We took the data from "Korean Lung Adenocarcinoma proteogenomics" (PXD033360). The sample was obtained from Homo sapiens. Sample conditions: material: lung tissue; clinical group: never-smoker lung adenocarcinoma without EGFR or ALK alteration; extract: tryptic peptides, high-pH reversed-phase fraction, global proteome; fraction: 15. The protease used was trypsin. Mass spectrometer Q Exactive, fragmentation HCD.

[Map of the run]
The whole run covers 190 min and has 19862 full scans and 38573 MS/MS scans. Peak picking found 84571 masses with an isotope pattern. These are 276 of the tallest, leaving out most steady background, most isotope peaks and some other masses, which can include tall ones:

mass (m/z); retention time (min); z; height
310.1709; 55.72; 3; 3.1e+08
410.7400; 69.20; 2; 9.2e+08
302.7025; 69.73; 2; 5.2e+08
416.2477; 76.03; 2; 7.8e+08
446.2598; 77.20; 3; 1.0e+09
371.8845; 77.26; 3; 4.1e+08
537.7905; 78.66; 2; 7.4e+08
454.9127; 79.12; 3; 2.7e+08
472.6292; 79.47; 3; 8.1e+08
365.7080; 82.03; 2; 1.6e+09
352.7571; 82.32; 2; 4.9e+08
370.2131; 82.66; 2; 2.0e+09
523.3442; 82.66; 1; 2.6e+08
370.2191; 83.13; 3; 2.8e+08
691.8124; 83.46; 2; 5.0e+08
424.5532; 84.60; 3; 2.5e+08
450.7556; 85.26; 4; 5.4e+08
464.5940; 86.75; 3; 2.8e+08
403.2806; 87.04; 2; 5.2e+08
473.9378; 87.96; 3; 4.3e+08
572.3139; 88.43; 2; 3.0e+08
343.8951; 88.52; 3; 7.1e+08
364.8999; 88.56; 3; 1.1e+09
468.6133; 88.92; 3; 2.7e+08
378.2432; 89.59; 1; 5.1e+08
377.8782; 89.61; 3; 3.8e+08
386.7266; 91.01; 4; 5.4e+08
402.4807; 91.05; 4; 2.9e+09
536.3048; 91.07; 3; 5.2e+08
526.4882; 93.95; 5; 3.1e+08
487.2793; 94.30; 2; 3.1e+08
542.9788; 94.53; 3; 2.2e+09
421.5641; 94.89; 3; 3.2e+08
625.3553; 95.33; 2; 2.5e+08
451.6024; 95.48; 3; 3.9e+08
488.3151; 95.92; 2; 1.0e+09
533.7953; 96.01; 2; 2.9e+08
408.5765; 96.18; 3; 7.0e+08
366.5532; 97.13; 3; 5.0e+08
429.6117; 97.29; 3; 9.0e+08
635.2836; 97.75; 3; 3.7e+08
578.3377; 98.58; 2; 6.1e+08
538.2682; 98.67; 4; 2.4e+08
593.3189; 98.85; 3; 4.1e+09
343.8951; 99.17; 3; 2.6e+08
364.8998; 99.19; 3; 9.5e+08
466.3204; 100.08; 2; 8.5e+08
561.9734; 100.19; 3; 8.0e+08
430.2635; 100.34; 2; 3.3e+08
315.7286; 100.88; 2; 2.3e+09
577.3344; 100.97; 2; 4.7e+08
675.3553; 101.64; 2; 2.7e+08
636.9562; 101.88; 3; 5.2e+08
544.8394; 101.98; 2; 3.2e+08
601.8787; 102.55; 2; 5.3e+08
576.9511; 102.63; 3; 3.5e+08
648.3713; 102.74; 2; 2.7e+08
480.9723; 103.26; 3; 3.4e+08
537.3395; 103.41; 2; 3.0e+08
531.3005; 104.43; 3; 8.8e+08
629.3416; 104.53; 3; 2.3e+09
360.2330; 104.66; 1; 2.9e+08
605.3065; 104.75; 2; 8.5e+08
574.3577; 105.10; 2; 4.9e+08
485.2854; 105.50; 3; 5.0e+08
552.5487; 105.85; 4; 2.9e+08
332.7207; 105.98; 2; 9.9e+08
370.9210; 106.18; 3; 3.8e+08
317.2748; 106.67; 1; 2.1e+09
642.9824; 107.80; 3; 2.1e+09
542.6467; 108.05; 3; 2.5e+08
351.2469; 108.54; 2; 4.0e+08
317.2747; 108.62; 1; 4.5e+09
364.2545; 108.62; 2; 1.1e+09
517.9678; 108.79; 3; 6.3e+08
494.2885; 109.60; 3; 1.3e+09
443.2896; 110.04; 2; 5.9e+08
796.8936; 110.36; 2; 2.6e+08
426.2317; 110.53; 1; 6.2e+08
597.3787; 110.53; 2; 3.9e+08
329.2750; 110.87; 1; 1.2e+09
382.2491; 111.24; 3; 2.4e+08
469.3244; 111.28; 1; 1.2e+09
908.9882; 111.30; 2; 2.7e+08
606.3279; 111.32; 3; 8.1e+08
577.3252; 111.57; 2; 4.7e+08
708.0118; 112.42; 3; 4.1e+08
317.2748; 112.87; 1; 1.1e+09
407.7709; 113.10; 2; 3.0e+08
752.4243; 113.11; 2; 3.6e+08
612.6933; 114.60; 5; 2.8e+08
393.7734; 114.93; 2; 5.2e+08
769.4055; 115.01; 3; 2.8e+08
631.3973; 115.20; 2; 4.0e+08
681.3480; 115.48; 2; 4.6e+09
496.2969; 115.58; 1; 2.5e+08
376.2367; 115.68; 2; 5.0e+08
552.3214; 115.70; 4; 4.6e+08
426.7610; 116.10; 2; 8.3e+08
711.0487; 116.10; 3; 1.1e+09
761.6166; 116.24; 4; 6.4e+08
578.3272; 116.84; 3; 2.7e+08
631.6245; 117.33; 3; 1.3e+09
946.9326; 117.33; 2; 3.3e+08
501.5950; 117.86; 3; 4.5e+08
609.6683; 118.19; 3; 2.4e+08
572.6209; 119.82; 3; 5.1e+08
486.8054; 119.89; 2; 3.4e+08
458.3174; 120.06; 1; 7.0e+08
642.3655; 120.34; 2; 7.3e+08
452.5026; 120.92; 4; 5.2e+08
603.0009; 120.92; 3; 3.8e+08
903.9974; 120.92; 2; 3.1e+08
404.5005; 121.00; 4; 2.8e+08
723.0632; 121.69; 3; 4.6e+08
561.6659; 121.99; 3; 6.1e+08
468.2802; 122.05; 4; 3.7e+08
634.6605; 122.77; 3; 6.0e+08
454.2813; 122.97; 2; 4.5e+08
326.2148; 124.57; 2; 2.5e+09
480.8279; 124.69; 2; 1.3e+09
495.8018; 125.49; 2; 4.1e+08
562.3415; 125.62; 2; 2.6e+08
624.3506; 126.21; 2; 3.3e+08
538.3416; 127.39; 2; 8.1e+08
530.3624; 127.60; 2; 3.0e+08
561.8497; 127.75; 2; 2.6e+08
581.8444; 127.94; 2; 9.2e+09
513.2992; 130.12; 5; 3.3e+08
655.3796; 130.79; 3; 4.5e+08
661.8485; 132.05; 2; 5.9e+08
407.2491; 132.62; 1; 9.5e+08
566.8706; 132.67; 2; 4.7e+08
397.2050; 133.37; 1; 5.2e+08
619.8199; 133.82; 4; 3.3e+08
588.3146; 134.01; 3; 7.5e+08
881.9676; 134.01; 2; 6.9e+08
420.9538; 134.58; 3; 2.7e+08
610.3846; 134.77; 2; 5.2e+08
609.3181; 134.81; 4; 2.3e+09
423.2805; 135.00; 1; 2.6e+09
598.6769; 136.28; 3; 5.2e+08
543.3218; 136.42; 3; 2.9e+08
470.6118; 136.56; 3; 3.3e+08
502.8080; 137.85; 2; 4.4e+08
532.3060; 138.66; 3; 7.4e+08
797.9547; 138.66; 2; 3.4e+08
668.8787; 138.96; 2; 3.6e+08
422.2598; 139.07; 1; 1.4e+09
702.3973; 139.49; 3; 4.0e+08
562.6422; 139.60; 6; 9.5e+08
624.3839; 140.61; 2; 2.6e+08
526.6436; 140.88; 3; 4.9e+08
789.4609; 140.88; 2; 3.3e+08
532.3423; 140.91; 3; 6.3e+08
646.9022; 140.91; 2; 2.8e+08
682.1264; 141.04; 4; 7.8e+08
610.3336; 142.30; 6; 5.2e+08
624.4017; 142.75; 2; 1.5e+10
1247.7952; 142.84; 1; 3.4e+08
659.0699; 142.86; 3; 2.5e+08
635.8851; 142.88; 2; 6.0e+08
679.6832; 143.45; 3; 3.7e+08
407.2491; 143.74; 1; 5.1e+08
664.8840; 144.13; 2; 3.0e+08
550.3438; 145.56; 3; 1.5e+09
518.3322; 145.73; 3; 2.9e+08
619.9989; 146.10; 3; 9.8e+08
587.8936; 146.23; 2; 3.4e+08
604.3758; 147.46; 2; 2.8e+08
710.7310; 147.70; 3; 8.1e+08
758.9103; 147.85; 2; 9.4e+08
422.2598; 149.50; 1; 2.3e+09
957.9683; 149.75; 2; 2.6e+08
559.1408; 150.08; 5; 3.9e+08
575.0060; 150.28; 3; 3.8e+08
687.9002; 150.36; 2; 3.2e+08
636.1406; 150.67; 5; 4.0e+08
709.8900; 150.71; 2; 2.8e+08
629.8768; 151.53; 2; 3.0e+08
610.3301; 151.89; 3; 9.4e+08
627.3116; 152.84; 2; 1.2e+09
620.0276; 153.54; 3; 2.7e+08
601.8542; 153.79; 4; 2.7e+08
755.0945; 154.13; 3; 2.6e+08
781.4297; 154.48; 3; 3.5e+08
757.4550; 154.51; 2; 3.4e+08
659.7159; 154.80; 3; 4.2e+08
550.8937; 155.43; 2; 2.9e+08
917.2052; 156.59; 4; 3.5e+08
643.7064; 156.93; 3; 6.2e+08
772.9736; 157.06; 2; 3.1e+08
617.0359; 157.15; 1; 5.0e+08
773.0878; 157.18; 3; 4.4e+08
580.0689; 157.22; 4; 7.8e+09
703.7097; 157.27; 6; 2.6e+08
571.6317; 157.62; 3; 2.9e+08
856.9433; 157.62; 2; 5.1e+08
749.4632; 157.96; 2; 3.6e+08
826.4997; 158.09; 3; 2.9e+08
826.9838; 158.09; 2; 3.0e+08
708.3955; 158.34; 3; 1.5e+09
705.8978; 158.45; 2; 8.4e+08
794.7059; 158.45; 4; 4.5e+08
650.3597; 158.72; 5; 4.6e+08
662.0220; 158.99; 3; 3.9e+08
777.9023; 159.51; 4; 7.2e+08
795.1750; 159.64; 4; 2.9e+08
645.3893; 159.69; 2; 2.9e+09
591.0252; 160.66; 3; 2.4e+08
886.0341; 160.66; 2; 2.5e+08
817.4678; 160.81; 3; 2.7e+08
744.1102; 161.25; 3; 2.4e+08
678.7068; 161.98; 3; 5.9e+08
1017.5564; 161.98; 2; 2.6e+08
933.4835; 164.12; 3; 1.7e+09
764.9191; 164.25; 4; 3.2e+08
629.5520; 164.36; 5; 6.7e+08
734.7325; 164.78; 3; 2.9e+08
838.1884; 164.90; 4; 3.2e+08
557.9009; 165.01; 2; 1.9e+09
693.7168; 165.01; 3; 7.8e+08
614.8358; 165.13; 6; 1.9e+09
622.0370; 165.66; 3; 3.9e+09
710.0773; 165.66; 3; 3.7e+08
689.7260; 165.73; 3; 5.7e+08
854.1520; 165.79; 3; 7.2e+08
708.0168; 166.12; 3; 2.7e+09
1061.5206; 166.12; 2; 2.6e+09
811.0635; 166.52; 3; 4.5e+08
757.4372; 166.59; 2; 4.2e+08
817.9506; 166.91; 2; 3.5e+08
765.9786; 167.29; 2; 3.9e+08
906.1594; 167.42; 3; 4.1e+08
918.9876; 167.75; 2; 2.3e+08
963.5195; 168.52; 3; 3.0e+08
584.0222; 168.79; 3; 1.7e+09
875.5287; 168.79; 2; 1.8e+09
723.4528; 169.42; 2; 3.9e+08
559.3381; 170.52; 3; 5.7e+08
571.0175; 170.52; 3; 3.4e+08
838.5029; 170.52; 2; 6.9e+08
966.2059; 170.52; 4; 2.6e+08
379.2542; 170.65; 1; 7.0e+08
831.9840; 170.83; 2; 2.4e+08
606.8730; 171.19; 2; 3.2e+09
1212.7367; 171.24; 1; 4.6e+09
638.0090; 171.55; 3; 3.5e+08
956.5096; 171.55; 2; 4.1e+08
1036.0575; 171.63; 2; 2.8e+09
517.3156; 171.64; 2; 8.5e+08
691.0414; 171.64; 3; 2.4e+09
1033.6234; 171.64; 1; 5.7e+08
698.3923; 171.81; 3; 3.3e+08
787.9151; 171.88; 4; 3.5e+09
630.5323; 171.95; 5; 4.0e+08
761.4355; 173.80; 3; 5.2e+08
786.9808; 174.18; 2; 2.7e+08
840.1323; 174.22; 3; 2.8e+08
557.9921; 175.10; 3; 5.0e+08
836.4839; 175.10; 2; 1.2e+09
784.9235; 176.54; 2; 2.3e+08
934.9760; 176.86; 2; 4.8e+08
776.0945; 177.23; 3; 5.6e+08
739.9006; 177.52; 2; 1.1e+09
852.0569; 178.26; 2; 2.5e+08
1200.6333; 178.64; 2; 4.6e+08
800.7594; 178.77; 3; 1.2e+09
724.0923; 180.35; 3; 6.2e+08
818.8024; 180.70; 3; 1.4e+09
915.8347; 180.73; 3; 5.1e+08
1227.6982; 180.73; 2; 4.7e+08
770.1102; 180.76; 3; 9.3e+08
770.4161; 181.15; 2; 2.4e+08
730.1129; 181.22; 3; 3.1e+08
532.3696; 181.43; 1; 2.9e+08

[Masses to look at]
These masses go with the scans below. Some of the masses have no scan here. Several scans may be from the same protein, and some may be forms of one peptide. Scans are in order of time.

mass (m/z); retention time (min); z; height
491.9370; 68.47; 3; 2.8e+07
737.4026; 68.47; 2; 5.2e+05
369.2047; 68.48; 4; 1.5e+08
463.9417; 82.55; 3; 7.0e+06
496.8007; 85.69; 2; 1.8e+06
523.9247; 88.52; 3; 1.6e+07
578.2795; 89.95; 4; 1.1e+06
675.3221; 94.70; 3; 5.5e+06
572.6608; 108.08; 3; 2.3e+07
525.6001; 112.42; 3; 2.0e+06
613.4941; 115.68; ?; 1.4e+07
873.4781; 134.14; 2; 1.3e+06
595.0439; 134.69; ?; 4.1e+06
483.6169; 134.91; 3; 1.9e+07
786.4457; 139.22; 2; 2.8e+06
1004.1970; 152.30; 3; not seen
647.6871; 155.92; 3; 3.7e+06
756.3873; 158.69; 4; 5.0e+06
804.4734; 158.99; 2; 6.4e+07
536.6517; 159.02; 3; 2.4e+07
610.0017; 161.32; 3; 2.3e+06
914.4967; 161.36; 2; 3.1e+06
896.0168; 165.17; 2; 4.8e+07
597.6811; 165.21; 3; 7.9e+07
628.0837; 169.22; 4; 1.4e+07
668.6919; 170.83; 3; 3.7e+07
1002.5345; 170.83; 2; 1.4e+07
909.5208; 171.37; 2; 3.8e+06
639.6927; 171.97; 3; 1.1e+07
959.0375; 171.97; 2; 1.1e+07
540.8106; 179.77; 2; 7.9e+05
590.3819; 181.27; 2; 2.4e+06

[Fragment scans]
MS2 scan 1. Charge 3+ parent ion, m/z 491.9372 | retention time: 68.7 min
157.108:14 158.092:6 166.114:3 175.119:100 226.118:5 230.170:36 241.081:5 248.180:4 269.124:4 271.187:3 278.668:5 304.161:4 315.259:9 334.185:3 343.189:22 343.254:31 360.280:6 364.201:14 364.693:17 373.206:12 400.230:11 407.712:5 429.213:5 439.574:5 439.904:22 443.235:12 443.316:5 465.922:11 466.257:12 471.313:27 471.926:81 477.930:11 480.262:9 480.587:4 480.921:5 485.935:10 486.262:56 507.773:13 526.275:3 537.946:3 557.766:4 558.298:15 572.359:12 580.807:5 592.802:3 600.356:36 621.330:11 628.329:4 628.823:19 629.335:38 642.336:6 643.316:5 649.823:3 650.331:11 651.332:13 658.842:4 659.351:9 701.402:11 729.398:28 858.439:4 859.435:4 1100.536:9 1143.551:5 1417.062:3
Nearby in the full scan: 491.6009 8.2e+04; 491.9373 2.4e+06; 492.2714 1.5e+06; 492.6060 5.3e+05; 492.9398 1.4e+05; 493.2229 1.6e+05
Proposed peptides: {"(tmt)-LQEEERERR": "99%"}
Peak labels: y1 175.12, y2^2 166.11, y5^2 373.21, b1 343.25, b2 471.31, b3 600.36, b4 729.40, b5 858.44, b6^2 507.77, y1-H2O 157.11, y1-NH3 158.09, y3-NH3 443.24, y5-H2O^2 364.20, y5-NH3^2 364.69, y6-NH3^2 429.21, y8-NH3^2 557.77, a1 315.26, a2 443.32, a3 572.36, a4 701.40, prec-H2O^3 485.94, prec-NH3^3 486.26, cleaved tag 230.17, b5 iso1 859.44

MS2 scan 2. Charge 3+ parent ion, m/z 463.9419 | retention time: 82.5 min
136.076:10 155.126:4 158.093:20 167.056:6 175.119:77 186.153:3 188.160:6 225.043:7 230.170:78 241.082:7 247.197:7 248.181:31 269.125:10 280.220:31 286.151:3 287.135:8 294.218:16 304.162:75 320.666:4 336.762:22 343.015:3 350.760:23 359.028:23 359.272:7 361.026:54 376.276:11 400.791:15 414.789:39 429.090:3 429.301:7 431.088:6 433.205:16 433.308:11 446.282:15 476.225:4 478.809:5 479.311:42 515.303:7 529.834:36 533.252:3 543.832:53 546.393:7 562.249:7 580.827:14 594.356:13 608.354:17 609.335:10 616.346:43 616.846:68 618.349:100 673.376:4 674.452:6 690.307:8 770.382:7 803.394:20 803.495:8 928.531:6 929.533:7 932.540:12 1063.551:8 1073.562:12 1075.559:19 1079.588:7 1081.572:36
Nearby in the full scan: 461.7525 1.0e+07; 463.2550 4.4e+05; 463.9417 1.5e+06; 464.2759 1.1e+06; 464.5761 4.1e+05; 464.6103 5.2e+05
Proposed peptides: {"(tmt)-K(tmt)LQEEER": "95%"}
Peak labels: y1 175.12, y2 304.16, y3 433.21, y4 562.25, y5 690.31, y6 803.39, b1^2 294.22, b2^2 350.76, b3^2 414.79, b4^2 479.31, b5^2 543.83, b6^2 608.35, y1-NH3 158.09, y2-H2O 286.15, y2-NH3 287.14, cleaved tag 230.17

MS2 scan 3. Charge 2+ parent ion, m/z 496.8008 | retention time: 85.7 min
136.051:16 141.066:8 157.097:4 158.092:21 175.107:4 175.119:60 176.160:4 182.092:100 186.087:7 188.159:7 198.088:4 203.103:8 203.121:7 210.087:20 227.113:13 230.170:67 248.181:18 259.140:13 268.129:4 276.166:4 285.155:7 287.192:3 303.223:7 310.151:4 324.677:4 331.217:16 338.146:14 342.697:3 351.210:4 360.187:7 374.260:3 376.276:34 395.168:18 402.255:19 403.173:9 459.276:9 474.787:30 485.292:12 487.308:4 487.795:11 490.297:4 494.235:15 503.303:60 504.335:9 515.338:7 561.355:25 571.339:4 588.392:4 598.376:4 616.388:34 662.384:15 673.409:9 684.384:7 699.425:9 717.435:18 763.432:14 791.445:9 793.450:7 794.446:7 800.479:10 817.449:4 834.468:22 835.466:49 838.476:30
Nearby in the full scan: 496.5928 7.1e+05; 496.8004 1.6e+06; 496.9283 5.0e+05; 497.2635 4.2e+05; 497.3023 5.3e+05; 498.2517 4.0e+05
Proposed peptides: {"(tmt)-TATITTR": "99%"}
Peak labels: y1 175.12, y2 276.17, y4 490.30, y6 662.38, b1 331.22, b2 402.26, b3 503.30, b4 616.39, b5 717.44, y1-NH3 158.09, y2-NH3 259.14, y3-NH3 360.19, b3-H2O 485.29, b4-H2O 598.38, b5-H2O 699.43, b6-H2O 800.48, a1 303.22, a2 374.26, a4 588.39, prec-H2O^2 487.80, cleaved tag 230.17

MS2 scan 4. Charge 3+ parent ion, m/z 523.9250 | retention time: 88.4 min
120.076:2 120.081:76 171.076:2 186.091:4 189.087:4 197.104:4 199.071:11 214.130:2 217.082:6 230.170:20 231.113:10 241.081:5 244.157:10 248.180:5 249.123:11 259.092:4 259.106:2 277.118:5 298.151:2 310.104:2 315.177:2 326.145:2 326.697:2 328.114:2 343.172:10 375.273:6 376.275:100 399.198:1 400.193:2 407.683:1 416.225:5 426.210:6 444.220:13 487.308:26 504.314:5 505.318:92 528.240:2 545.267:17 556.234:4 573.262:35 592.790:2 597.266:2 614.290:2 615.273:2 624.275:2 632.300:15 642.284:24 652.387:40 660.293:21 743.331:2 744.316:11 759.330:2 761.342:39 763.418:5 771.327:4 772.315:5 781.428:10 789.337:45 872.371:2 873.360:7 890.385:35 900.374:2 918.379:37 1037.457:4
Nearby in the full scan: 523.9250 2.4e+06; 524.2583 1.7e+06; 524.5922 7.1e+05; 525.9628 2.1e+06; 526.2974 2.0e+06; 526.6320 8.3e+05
Proposed peptides: {"RGETESEEFEK(tmt)": "99%"}
Peak labels: y1 376.28, y2 505.32, y3 652.39, y3^2 326.70, y4 781.43, b2 214.13, b3 343.17, b4 444.22, b5 573.26, b6 660.29, b7 789.34, b8 918.38, y2-H2O 487.31, y2-H2O^2 244.16, y4-H2O 763.42, b2-NH3 197.10, b3-NH3 326.15, b4-H2O 426.21, b5-NH3 556.23, b6-H2O 642.28, b7-H2O 771.33, b7-NH3 772.32, b8-H2O 900.37, a3 315.18, a4 416.23, a5 545.27, a6 632.30, a7 761.34, a8 890.39, internal ES-CO 189.09, internal ES-H2O 199.07, internal ES 217.08, internal EE-H2O 241.08, internal EF-CO 249.12, internal EE 259.09, internal EF-H2O 259.11, internal EF 277.12, imm F 120.08, cleaved tag 230.17

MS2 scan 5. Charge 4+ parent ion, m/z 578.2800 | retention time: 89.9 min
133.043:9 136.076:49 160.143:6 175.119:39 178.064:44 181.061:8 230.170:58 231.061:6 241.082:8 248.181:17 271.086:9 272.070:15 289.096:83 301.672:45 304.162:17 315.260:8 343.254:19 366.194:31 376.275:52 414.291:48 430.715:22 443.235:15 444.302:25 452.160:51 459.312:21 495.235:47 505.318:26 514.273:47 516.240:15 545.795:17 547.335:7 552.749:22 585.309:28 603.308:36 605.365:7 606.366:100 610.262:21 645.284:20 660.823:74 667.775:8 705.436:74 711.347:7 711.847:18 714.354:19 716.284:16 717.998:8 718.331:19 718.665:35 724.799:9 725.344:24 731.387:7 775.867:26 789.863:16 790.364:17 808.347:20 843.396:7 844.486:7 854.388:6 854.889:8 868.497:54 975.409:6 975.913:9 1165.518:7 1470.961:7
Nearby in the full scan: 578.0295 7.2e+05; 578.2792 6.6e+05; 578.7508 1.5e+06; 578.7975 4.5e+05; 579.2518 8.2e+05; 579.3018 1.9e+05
Proposed peptides: {"(tmt)-IAYQRNDDDEEEAARER at M+1": "99%"}
Peak labels: y1 175.12, y2 304.16, y5^2 301.67, y6^2 366.19, y7^2 430.72, y8^2 495.24, y9^2 552.75, y10^2 610.26, y11^2 667.78, y12^2 724.80, b1 343.25, b2 414.29, b7^2 545.80, b8^2 603.31, b9^2 660.82, b10^2 725.34, b11^2 789.86, b12^2 854.39, y3-NH3 443.24, y4-NH3 514.27, y5-NH3 585.31, y6-NH3 714.35, y7-NH3 843.40, y12-NH3^2 716.28, y16-NH3^2 975.41, b5-NH3 844.49, a1 315.26, internal DD 231.06, imm Y 136.08, cleaved tag 230.17, b11^2 iso1 790.36, b12^2 iso1 854.89, y16-NH3^2 iso1 975.91

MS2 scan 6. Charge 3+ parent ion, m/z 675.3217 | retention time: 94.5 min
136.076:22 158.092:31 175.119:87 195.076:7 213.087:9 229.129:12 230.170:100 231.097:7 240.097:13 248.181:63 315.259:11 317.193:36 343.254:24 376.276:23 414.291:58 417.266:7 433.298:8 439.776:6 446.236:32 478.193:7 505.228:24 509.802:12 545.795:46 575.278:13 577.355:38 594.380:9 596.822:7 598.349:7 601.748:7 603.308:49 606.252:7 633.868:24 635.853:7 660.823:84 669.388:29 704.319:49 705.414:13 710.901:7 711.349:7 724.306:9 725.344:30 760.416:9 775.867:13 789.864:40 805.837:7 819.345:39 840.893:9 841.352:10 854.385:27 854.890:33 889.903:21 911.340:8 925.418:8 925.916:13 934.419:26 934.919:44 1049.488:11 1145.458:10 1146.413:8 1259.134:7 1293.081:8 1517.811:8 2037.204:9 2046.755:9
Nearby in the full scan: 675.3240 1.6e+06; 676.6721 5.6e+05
Proposed peptides: {"(tmt)-IAYQRNDDDEEEAAR": "99%"}
Peak labels: y1 175.12, y3 317.19, y4 446.24, y5 575.28, y6 704.32, y7 819.35, y12^2 724.31, y13^2 805.84, y14^2 841.35, b1 343.25, b2 414.29, b3 577.36, b4 705.41, b7^2 545.80, b8^2 603.31, b9^2 660.82, b10^2 725.34, b11^2 789.86, b12^2 854.39, b13^2 889.90, b14^2 925.42, y1-NH3 158.09, y2-NH3 229.13, y10-NH3 1146.41, a1 315.26, imm Y 136.08, cleaved tag 230.17, b12^2 iso1 854.89, b14^2 iso1 925.92

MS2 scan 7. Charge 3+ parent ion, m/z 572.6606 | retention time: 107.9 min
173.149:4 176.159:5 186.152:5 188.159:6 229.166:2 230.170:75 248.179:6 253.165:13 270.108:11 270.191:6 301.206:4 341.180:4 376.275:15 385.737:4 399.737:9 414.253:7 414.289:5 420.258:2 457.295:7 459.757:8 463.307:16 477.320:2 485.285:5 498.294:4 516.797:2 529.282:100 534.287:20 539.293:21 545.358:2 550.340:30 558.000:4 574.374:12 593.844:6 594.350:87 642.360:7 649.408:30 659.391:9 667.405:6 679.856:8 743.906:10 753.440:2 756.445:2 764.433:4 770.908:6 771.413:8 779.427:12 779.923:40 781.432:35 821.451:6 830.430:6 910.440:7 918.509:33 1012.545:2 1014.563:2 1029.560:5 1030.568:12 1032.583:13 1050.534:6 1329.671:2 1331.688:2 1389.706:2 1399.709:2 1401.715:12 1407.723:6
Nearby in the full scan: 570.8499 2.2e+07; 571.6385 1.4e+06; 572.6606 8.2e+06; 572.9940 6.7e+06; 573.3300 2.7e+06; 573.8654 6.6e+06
Proposed peptides: {"(tmt)-PSDLRPGDVSSK(tmt)": "99%"}
Peak labels: y1 376.28, y2 463.31, y3 550.34, y4 649.41, y5 764.43, y6 821.45, y7 918.51, y7^2 459.76, y9^2 594.35, b2 414.25, b3 529.28, b4 642.36, b5^2 399.74, b8^2 534.29, b5-NH3 781.43, b8-NH3 1050.53, internal PGD 270.11, internal LR 270.19, cleaved tag 230.17

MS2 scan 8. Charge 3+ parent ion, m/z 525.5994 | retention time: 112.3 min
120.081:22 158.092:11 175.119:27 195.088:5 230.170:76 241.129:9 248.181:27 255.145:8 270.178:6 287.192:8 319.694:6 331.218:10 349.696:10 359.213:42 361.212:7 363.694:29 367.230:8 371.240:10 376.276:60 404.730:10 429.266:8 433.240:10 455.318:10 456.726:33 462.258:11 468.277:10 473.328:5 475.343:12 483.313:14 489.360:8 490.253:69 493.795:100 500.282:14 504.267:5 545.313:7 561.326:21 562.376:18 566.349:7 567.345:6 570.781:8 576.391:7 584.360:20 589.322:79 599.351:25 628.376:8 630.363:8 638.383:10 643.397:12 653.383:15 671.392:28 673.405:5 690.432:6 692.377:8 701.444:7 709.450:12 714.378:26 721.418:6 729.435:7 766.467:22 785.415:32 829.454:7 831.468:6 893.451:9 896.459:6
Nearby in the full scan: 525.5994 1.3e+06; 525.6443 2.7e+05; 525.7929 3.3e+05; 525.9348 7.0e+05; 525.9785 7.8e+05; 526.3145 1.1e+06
Proposed peptides: {"(tmt)-EMVHADVELM(ox)R": "99%"}
Peak labels: y1 175.12, b1 359.21, b2 490.25, b3 589.32, b4^2 363.69, b6^2 456.73, b8^2 570.78, y1-NH3 158.09, y3-CH4SO 371.24, y4-CH4SO 500.28, y5-CH4SO 599.35, y6-CH4SO 714.38, y7-CH4SO 785.42, a1 331.22, a2 462.26, a3 561.33, prec-CH4SO^3 504.27, cleaved tag 230.17

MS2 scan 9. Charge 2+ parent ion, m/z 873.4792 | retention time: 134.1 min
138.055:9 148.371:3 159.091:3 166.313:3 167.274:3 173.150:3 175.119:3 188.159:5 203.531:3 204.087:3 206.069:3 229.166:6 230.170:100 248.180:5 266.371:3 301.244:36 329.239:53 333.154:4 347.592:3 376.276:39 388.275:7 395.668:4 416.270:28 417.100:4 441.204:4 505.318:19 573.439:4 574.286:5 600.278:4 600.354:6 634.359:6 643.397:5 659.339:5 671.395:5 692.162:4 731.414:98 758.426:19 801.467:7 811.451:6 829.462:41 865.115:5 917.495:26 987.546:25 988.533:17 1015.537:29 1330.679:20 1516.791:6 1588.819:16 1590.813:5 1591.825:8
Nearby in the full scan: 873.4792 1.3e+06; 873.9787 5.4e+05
Proposed peptides: {"(tmt)-VSPSASAWPEEK(tmt)": "99%"}
Peak labels: y1 376.28, y2 505.32, y3 634.36, y4 731.41, y5 917.50, y6 988.53, y10 1330.68, b1 329.24, b2 416.27, b4 600.35, b5 671.40, b6 758.43, b7 829.46, b8 1015.54, b7-H2O 811.45, a1 301.24, a2 388.28, a5 643.40, a7 801.47, a8 987.55, internal PSASAW 600.28, imm W 159.09, cleaved tag 230.17

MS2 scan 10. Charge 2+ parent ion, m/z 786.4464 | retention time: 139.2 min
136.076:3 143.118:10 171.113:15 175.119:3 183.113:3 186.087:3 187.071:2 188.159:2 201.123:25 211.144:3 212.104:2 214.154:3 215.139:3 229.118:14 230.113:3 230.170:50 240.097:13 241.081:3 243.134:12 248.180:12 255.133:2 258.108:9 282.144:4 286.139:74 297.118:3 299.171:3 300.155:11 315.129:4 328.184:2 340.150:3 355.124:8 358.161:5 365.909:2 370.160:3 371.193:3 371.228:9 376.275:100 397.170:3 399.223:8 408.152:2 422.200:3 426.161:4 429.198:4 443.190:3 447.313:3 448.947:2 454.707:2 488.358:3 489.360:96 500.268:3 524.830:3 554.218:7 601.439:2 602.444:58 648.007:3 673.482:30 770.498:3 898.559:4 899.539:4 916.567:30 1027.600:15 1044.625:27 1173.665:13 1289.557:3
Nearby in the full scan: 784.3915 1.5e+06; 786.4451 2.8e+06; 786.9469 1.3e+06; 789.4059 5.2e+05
Proposed peptides: {"VADLEQENALLK(tmt)": "99%"}
Peak labels: y1 376.28, y2 489.36, y3 602.44, y4 673.48, y6 916.57, y7 1044.63, y8 1173.67, b2 171.11, b3 286.14, b4 399.22, y5-NH3 770.50, y6-H2O 898.56, y6-NH3 899.54, y7-NH3 1027.60, a2 143.12, a4 371.23, internal NA 186.09, internal AD 187.07, internal DL-CO 201.12, internal LE-CO 215.14, internal DL 229.12, internal EQ-CO 230.11, internal EQ-H2O 240.10, internal LE 243.13, internal EQ 258.11, internal ENA-H2O 297.12, internal NAL 299.17, internal ADL 300.16, internal ENA 315.13, internal DLE-H2O 340.15, internal DLE 358.16, internal LEQ 371.19, internal ADLE 429.20, internal QENA 443.19, cleaved tag 230.17

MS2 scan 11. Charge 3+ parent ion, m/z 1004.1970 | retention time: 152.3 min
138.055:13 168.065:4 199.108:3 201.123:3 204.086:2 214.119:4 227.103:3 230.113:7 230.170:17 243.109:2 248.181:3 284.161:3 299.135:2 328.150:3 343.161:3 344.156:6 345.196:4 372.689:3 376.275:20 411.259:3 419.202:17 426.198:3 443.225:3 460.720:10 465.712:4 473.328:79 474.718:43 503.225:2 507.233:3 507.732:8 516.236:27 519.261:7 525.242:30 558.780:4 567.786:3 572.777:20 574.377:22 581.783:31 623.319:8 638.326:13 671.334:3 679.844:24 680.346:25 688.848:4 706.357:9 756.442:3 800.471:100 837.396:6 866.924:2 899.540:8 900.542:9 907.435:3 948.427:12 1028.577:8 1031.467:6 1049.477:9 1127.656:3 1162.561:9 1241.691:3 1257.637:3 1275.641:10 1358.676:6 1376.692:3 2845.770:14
Proposed peptides: {"(tmt)-DSSSM(ox)MQTLLTVTQNVEVPETPK(tmt) at M+1": "45%", "(tmt)-DSSSMM(ox)QTLLTVTQNVEVPETPK(tmt) at M+1": "40%"}
Peak labels under the best match: y1 376.28, y2 473.33, y3 574.38, y5 800.47, y6 899.54, y7 1028.58, y8 1127.66, y9 1241.69, b1 345.20, b3 519.26, b7-CH4SO 948.43, b8-CH4SO 1049.48, b9-CH4SO 1162.56, b10-CH4SO 1275.64, b11-CH4SO 1376.69, internal PET 328.15, internal NVE 343.16, internal TQN 344.16, internal VTQN 443.23, cleaved tag 230.17, y6 iso1 900.54

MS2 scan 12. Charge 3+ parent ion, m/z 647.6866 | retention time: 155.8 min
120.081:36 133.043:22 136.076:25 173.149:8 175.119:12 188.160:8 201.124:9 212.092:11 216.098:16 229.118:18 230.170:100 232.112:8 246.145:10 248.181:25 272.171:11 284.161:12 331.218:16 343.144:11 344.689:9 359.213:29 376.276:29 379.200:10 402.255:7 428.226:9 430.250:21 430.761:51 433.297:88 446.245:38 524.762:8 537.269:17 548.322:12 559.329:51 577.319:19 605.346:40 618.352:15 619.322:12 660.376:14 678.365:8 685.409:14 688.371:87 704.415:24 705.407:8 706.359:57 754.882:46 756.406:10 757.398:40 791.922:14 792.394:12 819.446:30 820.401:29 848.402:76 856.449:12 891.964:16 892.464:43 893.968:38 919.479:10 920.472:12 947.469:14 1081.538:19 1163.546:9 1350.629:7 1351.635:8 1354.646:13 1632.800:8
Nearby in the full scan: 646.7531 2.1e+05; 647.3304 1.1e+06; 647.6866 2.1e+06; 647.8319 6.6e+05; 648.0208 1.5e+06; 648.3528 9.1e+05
Proposed peptides: {"(tmt)-EAFELFDRVGDGK(tmt)": "99%"}
Peak labels: y1 376.28, y2 433.30, y3 548.32, y4 605.35, y5 704.42, y6^2 430.76, y9^2 618.35, y11^2 756.41, y12^2 791.92, b1 359.21, b2 430.25, b3 577.32, b4 706.36, b5 819.45, b7 1081.54, b8^2 619.32, b11^2 754.88, a1 331.22, a2 402.26, a4 678.37, internal DRVG 428.23, internal FELF 537.27, imm F 120.08, cleaved tag 230.17

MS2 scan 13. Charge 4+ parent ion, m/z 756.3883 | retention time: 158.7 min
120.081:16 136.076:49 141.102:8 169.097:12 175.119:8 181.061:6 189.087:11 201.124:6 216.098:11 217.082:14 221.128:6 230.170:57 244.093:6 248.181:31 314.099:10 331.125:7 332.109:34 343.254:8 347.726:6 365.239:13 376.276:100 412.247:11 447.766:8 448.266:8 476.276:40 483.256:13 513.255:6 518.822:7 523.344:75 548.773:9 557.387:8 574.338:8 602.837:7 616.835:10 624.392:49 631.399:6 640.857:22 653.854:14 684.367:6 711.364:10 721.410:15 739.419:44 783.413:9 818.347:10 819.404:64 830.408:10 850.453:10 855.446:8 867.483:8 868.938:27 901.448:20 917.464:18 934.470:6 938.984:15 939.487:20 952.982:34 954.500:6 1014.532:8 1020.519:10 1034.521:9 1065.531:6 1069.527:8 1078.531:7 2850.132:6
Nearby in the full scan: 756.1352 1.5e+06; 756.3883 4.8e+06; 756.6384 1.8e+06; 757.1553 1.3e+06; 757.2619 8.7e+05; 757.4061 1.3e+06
Proposed peptides: {"(tmt)-SEDLLDYGPFRDVPAYSQDTFK(tmt) at M+1": "99%"}
Peak labels: y1 376.28, y2 523.34, y3 624.39, y4 739.42, y5 867.48, b7 1065.53, b12^2 819.40, b13^2 868.94, b14^2 917.46, b15^2 952.98, b16^2 1034.52, y4-H2O 721.41, y5-NH3 850.45, b17-NH3^2 1069.53, internal PA-CO 141.10, internal PA 169.10, internal DT-CO 189.09, internal SQ 216.10, internal DT 217.08, internal QD 244.09, internal SQD 331.13, imm F 120.08, imm Y 136.08, cleaved tag 230.17

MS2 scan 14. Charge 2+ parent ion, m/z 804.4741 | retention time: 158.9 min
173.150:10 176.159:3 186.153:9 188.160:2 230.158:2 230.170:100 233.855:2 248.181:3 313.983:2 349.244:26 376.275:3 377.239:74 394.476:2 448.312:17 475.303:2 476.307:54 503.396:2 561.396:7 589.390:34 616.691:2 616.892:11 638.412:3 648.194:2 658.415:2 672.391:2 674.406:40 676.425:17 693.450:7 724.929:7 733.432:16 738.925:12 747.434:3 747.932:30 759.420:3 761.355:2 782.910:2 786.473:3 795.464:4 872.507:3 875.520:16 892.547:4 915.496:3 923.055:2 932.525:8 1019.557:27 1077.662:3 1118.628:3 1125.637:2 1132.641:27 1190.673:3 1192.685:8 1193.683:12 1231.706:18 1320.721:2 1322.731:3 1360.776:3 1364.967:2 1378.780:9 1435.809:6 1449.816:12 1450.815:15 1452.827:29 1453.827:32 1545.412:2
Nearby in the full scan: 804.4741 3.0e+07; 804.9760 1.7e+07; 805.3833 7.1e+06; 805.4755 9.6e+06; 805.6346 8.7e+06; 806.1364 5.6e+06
Proposed peptides: {"(tmt)-FVLSQAK(tmt)DEL": "99%"}
Peak labels: y4 733.43, y6 932.53, y7 1019.56, y8 1132.64, y9 1231.71, b1 377.24, b2 476.31, b3 589.39, b4 676.43, b6 875.52, b7^2 616.89, b8^2 674.41, b9^2 738.93, y6-NH3 915.50, b4-H2O 658.42, b5-H2O 786.47, a1 349.24, a2 448.31, a3 561.40, prec-H2O^2 795.46, internal QAK(tmt)D 672.39, cleaved tag 230.17

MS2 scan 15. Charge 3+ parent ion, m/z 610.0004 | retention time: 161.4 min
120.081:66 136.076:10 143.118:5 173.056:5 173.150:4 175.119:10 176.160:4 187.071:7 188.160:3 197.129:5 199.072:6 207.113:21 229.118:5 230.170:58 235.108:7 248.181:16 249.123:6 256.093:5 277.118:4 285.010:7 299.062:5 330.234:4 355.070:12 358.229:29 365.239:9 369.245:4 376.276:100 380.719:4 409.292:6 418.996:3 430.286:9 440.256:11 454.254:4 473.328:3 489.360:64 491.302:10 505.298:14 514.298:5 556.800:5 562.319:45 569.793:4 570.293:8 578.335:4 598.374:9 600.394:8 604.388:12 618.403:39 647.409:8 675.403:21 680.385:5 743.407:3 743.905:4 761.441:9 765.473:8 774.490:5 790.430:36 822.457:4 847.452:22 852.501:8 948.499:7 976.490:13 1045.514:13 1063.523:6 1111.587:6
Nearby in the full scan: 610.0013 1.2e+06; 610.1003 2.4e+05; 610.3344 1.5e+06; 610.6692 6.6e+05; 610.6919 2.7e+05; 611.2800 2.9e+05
Proposed peptides: {"(tmt)-QFGIDGESFELK(tmt)": "99%"}
Peak labels: y1 376.28, y2 489.36, y3 618.40, y4 765.47, y5 852.50, b1 358.23, b2 505.30, b3 562.32, b4 675.40, b5 790.43, b6 847.45, b7 976.49, b8 1063.52, y3-H2O 600.39, b8-H2O 1045.51, a1 330.23, a4 647.41, a7 948.50, internal DG 173.06, internal GE 187.07, internal SF-CO 207.11, internal ID 229.12, internal SF 235.11, internal FE-CO 249.12, internal FE 277.12, imm F 120.08, cleaved tag 230.17

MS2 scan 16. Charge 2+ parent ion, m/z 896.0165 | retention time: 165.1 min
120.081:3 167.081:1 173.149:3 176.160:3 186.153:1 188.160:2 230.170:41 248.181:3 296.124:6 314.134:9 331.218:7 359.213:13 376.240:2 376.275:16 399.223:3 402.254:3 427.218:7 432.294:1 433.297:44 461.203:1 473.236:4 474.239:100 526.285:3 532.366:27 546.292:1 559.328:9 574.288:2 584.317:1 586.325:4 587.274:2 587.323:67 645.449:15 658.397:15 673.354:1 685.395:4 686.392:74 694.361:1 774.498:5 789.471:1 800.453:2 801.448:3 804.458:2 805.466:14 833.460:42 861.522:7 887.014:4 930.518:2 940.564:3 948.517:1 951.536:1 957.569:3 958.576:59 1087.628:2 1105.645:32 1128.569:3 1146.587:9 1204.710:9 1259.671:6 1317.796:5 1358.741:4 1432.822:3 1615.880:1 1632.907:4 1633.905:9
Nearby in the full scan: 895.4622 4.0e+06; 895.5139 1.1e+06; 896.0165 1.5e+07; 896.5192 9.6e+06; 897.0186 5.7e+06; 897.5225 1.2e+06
Proposed peptides: {"(tmt)-EDLVFPSEIVGK(tmt)": "99%"}
Peak labels: y1 376.28, y2 433.30, y3 532.37, y4 645.45, y5 774.50, y6 861.52, y7 958.58, y8 1105.65, y9 1204.71, y10 1317.80, y11 1432.82, b1 359.21, b2 474.24, b3 587.32, b4 686.39, b5 833.46, b6 930.52, b8 1146.59, b9 1259.67, b10 1358.74, y7-H2O 940.56, y8-H2O 1087.63, b8-H2O 1128.57, a1 331.22, a3 559.33, a4 658.40, a5 805.47, prec-H2O^2 887.01, internal PSE-H2O 296.12, internal PSE 314.13, internal EIVG 399.22, internal PSEI 427.22, internal FPSE 461.20, internal PSEIV 526.29, imm F 120.08, cleaved tag 230.17

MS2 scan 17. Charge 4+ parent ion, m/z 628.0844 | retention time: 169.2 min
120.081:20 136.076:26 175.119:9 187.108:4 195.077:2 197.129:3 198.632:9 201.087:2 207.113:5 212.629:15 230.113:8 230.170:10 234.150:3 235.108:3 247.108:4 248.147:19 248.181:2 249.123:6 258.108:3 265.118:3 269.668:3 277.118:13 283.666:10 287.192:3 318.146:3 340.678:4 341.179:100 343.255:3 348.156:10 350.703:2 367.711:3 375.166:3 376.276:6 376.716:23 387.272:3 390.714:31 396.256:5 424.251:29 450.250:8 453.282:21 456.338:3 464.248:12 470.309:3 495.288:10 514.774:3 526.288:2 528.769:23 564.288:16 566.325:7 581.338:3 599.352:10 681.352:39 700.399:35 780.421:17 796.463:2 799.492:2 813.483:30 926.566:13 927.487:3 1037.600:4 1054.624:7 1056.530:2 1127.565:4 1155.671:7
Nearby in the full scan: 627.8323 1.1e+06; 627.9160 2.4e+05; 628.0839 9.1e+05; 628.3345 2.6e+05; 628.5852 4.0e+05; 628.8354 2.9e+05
Proposed peptides: {"(tmt)-GHAADVFEAYTQLLTEM(ox)VLR": "90%"}
Peak labels: y1 175.12, y3 387.27, b1 287.19, b2 424.25, b2^2 212.63, b3 495.29, b3^2 248.15, b4 566.33, b4^2 283.67, b5 681.35, b5^2 341.18, b6 780.42, b6^2 390.71, b7 927.49, b7^2 464.25, b8 1056.53, b8^2 528.77, b9 1127.57, b9^2 564.29, y4-CH4SO 470.31, y5-CH4SO 599.35, y6-CH4SO 700.40, y7-CH4SO 813.48, y8-CH4SO 926.57, y9-CH4SO 1054.62, y10-CH4SO 1155.67, a2 396.26, internal EA 201.09, internal AY-CO 207.11, internal TQ 230.11, internal AY 235.11, internal YT-H2O 247.11, internal FE-CO 249.12, internal AAD 258.11, internal YT 265.12, internal FE 277.12, internal FEA 348.16, imm F 120.08, imm Y 136.08, cleaved tag 230.17

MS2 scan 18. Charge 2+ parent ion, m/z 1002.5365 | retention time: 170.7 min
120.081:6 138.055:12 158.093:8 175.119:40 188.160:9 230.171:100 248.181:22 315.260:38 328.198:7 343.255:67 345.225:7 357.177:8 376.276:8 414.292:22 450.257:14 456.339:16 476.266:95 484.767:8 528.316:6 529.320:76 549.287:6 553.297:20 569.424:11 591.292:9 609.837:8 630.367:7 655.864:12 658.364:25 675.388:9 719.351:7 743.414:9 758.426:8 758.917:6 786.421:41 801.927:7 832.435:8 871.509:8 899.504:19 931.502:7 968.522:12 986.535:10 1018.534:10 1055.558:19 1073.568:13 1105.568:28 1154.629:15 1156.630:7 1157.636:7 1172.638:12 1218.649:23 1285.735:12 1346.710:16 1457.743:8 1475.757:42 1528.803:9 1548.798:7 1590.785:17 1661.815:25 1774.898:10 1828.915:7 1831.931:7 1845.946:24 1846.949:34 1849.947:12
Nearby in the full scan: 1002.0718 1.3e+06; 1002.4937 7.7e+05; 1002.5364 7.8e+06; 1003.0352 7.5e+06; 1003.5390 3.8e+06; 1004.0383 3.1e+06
Proposed peptides: {"(tmt)-LADEQLSSVIQDMAVR": "99%"}
Peak labels: y1 175.12, y3 345.23, y4 476.27, y5 591.29, y6 719.35, y7 832.44, y8 931.50, y9 1018.53, y10 1105.57, y11 1218.65, y12 1346.71, y13 1475.76, y14 1590.79, y15 1661.82, b1 343.26, b2 414.29, b3 529.32, b4 658.36, b5 786.42, b6 899.50, b7 986.54, b8 1073.57, b9 1172.64, b12 1528.80, y1-NH3 158.09, y3-NH3 328.20, y13-H2O 1457.74, b7-H2O 968.52, b8-H2O 1055.56, b9-H2O 1154.63, a1 315.26, a4 630.37, a5 758.43, a6 871.51, internal IQD 357.18, cleaved tag 230.17

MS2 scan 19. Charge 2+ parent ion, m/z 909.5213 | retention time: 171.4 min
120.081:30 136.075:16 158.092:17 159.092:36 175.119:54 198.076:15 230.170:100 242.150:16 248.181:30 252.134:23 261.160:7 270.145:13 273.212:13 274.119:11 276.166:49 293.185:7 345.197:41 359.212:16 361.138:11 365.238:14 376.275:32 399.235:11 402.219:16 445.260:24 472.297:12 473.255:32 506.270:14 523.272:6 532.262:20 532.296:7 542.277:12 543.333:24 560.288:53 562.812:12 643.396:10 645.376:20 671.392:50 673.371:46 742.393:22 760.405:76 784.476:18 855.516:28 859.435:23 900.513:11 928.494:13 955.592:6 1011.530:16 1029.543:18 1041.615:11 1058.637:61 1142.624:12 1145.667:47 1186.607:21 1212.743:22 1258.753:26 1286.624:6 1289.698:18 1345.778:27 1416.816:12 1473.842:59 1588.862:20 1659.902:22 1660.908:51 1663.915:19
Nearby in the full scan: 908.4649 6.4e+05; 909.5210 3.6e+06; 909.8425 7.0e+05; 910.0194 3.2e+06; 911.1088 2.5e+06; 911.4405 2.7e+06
Proposed peptides: {"(tmt)-DGASLSPATLFIQIR": "99%"}
Peak labels: y1 175.12, y9 1058.64, y10 1145.67, y11 1258.75, y12 1345.78, y13 1416.82, y14 1473.84, b1 345.20, b2 402.22, b3 473.26, b4 560.29, b5 673.37, b6 760.41, b8 928.49, b9 1029.54, b10 1142.62, b11 1289.70, y1-NH3 158.09, y3-NH3 399.24, y9-NH3 1041.62, b4-H2O 542.28, b6-H2O 742.39, b9-H2O 1011.53, a3 445.26, a4 532.30, a5 645.38, prec-H2O^2 900.51, internal IQ 242.15, internal PAT-H2O 252.13, internal LF 261.16, internal PAT 270.15, imm F 120.08, cleaved tag 230.17

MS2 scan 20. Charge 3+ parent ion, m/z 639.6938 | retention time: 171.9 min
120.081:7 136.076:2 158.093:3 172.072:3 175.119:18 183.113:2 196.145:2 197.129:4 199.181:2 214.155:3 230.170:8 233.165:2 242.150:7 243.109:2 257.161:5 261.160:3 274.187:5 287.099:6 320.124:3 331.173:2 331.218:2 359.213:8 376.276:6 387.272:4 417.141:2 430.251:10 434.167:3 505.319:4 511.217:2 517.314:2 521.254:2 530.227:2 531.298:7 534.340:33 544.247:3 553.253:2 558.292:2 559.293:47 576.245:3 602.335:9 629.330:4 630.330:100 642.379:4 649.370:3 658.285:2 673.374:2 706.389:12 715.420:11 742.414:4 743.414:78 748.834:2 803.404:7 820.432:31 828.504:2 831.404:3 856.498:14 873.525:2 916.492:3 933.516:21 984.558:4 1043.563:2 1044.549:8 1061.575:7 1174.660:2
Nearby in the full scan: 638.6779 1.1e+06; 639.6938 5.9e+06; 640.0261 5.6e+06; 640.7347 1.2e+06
Proposed peptides: {"(tmt)-EAEALLQLNGDFLVR": "99%"}
Peak labels: y1 175.12, y2 274.19, y3 387.27, y4 534.34, y5 649.37, y6 706.39, y7 820.43, y8 933.52, y9 1061.58, y10 1174.66, b1 359.21, b2 430.25, b3 559.29, b4 630.33, b5 743.41, b6 856.50, b7 984.56, y1-NH3 158.09, y2-NH3 257.16, y4-NH3 517.31, y7-NH3 803.40, y8-NH3 916.49, y9-H2O 1043.56, y9-NH3 1044.55, a1 331.22, a4 602.34, a5 715.42, a6 828.50, internal NG 172.07, internal LQ-CO 214.16, internal FL-CO 233.17, internal LQ 242.15, internal FL 261.16, internal NGD 287.10, internal GDF 320.12, internal NGDF 434.17, imm F 120.08, cleaved tag 230.17

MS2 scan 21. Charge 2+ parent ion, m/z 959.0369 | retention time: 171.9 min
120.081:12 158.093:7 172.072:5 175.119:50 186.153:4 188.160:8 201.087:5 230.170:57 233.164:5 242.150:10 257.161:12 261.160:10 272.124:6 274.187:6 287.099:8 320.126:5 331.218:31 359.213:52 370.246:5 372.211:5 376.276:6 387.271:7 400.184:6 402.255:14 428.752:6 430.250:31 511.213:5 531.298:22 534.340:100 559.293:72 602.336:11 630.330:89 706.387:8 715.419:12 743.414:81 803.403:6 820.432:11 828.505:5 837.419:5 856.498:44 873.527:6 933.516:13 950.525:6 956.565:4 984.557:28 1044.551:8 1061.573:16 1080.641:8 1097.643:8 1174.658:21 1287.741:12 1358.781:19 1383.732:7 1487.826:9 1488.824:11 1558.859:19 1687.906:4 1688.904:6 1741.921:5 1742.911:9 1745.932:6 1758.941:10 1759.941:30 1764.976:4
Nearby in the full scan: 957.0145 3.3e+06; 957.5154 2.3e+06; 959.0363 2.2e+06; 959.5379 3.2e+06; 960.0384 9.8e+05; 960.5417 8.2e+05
Same neutral mass as scan 20, in a different charge state and at about the same time. The peaks in common include that scan's y2, y3, y4, y6, y7, y8, y9 and y10.
Proposed peptides: {"(tmt)-EAEALLQLNGDFLVR": "99%"}
Peak labels: y1 175.12, y2 274.19, y3 387.27, y4 534.34, y6 706.39, y7 820.43, y8 933.52, y9 1061.57, y10 1174.66, y11 1287.74, y12 1358.78, y13 1487.83, y14 1558.86, b1 359.21, b2 430.25, b3 559.29, b4 630.33, b5 743.41, b6 856.50, b7 984.56, b8 1097.64, b11 1383.73, y1-NH3 158.09, y2-NH3 257.16, y3-NH3 370.25, y7-NH3 803.40, y9-NH3 1044.55, a1 331.22, a2 402.26, a4 602.34, a5 715.42, a6 828.51, a7 956.57, prec-NH3^2 950.53, internal NG 172.07, internal AE 201.09, internal FL-CO 233.16, internal LQ 242.15, internal FL 261.16, internal AEA 272.12, internal NGD 287.10, internal GDF 320.13, internal LNGD 400.18, imm F 120.08, cleaved tag 230.17, y13 iso1 1488.82

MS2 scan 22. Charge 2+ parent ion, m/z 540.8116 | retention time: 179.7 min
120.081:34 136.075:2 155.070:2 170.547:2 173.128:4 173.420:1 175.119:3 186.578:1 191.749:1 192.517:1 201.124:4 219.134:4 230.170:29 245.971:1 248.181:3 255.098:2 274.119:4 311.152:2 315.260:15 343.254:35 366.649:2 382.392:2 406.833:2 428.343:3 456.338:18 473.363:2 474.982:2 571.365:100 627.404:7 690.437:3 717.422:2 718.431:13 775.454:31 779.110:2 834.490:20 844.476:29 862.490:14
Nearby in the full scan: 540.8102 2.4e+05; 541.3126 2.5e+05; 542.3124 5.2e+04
Proposed peptides: {"(tmt)-LLDFGSLS": "98%"}
Peak labels: y2 219.13, b1 343.25, b2 456.34, b3 571.37, b4 718.43, b5 775.45, b6 862.49, y2-H2O 201.12, b6-H2O 844.48, a1 315.26, a2 428.34, a4 690.44, a6 834.49, imm F 120.08, cleaved tag 230.17

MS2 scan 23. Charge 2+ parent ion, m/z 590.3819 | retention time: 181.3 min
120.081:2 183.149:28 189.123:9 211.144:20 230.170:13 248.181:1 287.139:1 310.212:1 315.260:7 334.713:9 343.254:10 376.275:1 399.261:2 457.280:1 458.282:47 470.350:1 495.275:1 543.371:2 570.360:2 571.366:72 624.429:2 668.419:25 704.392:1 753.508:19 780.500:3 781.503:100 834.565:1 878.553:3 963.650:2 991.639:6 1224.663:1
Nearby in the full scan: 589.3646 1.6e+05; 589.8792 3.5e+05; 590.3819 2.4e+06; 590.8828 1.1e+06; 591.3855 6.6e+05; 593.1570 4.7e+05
Proposed peptides: {"(tmt)-IDLPLPIVA": "99%"}
Peak labels: y2 189.12, y4 399.26, b1 343.25, b2 458.28, b3 571.37, b4 668.42, b5 781.50, b6 878.55, b7 991.64, a1 315.26, a3 543.37, a5 753.51, a7 963.65, internal LP-CO 183.15, internal LP 211.14, internal PIV 310.21, cleaved tag 230.17

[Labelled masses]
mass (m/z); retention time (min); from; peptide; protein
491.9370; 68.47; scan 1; (tmt)-LQEEERERR; RPS17
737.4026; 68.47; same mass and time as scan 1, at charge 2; (tmt)-LQEEERERR; RPS17
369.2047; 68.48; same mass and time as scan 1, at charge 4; (tmt)-LQEEERERR; RPS17
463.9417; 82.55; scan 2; (tmt)-K(tmt)LQEEER; RPS17 (or a close relative)
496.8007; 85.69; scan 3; (tmt)-TATITTR; UBR4
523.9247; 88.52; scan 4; RGETESEEFEK(tmt); CALD1
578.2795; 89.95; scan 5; (tmt)-IAYQRNDDDEEEAARER at M+1; CALD1
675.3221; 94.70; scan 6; (tmt)-IAYQRNDDDEEEAAR; CALD1
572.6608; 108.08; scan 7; (tmt)-PSDLRPGDVSSK(tmt); CALD1
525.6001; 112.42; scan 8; (tmt)-EMVHADVELM(ox)R; GMDS
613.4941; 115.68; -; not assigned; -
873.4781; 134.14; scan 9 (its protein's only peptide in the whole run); (tmt)-VSPSASAWPEEK(tmt); QPCT (rests on one peptide)
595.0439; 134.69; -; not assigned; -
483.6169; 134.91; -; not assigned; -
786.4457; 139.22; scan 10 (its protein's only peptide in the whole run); VADLEQENALLK(tmt); MYO5B (rests on one peptide)
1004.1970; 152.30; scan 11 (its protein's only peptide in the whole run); (tmt)-DSSSM(ox)MQTLLTVTQNVEVPETPK(tmt) at M+1 (site uncertain); MAGED2 (rests on one peptide)
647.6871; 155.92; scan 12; (tmt)-EAFELFDRVGDGK(tmt); MYL6B
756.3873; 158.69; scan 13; (tmt)-SEDLLDYGPFRDVPAYSQDTFK(tmt) at M+1; RPN1
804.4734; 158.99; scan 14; (tmt)-FVLSQAK(tmt)DEL; TXNDC5
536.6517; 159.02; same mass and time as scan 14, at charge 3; (tmt)-FVLSQAK(tmt)DEL; TXNDC5
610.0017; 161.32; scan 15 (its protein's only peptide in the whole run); (tmt)-QFGIDGESFELK(tmt); RCL1 (rests on one peptide)
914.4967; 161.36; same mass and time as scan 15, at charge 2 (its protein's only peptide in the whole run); (tmt)-QFGIDGESFELK(tmt); RCL1 (rests on one peptide)
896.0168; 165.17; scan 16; (tmt)-EDLVFPSEIVGK(tmt); RPS7
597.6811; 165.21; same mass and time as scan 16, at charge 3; (tmt)-EDLVFPSEIVGK(tmt); RPS7
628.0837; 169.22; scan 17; (tmt)-GHAADVFEAYTQLLTEM(ox)VLR; UBR4
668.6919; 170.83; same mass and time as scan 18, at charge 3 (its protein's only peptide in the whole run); (tmt)-LADEQLSSVIQDMAVR; ABHD11 (rests on one peptide)
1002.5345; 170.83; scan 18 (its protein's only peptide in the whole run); (tmt)-LADEQLSSVIQDMAVR; ABHD11 (rests on one peptide)
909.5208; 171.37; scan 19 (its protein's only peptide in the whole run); (tmt)-DGASLSPATLFIQIR; PLCD3 (rests on one peptide)
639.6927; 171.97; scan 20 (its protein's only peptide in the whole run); (tmt)-EAEALLQLNGDFLVR; SHC1 (rests on one peptide)
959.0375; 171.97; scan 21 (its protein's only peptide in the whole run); (tmt)-EAEALLQLNGDFLVR; SHC1 (rests on one peptide)
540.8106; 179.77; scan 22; (tmt)-LLDFGSLS; RPS17
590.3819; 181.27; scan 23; (tmt)-IDLPLPIVA; UBR4

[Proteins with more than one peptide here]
- Scans 1, 2 and 22: 3 peptides of Small ribosomal subunit protein eS17 (RPS17, P08708). These scans cover residues 72-81 and 108-115 of its 135 residues. 1 of the peptides could also come from a close relative.
- Scans 3, 17 and 23: 3 peptides of E3 ubiquitin-protein ligase UBR4 (UBR4, Q5T4S7). These scans cover residues 2274-2280, 3147-3166 and 3629-3637 of its 5183 residues.
- Scans 4, 5, 6 and 7: 4 peptides of Caldesmon (CALD1, Q05682). These scans cover residues 25-41, 543-553 and 764-775 of its 793 residues.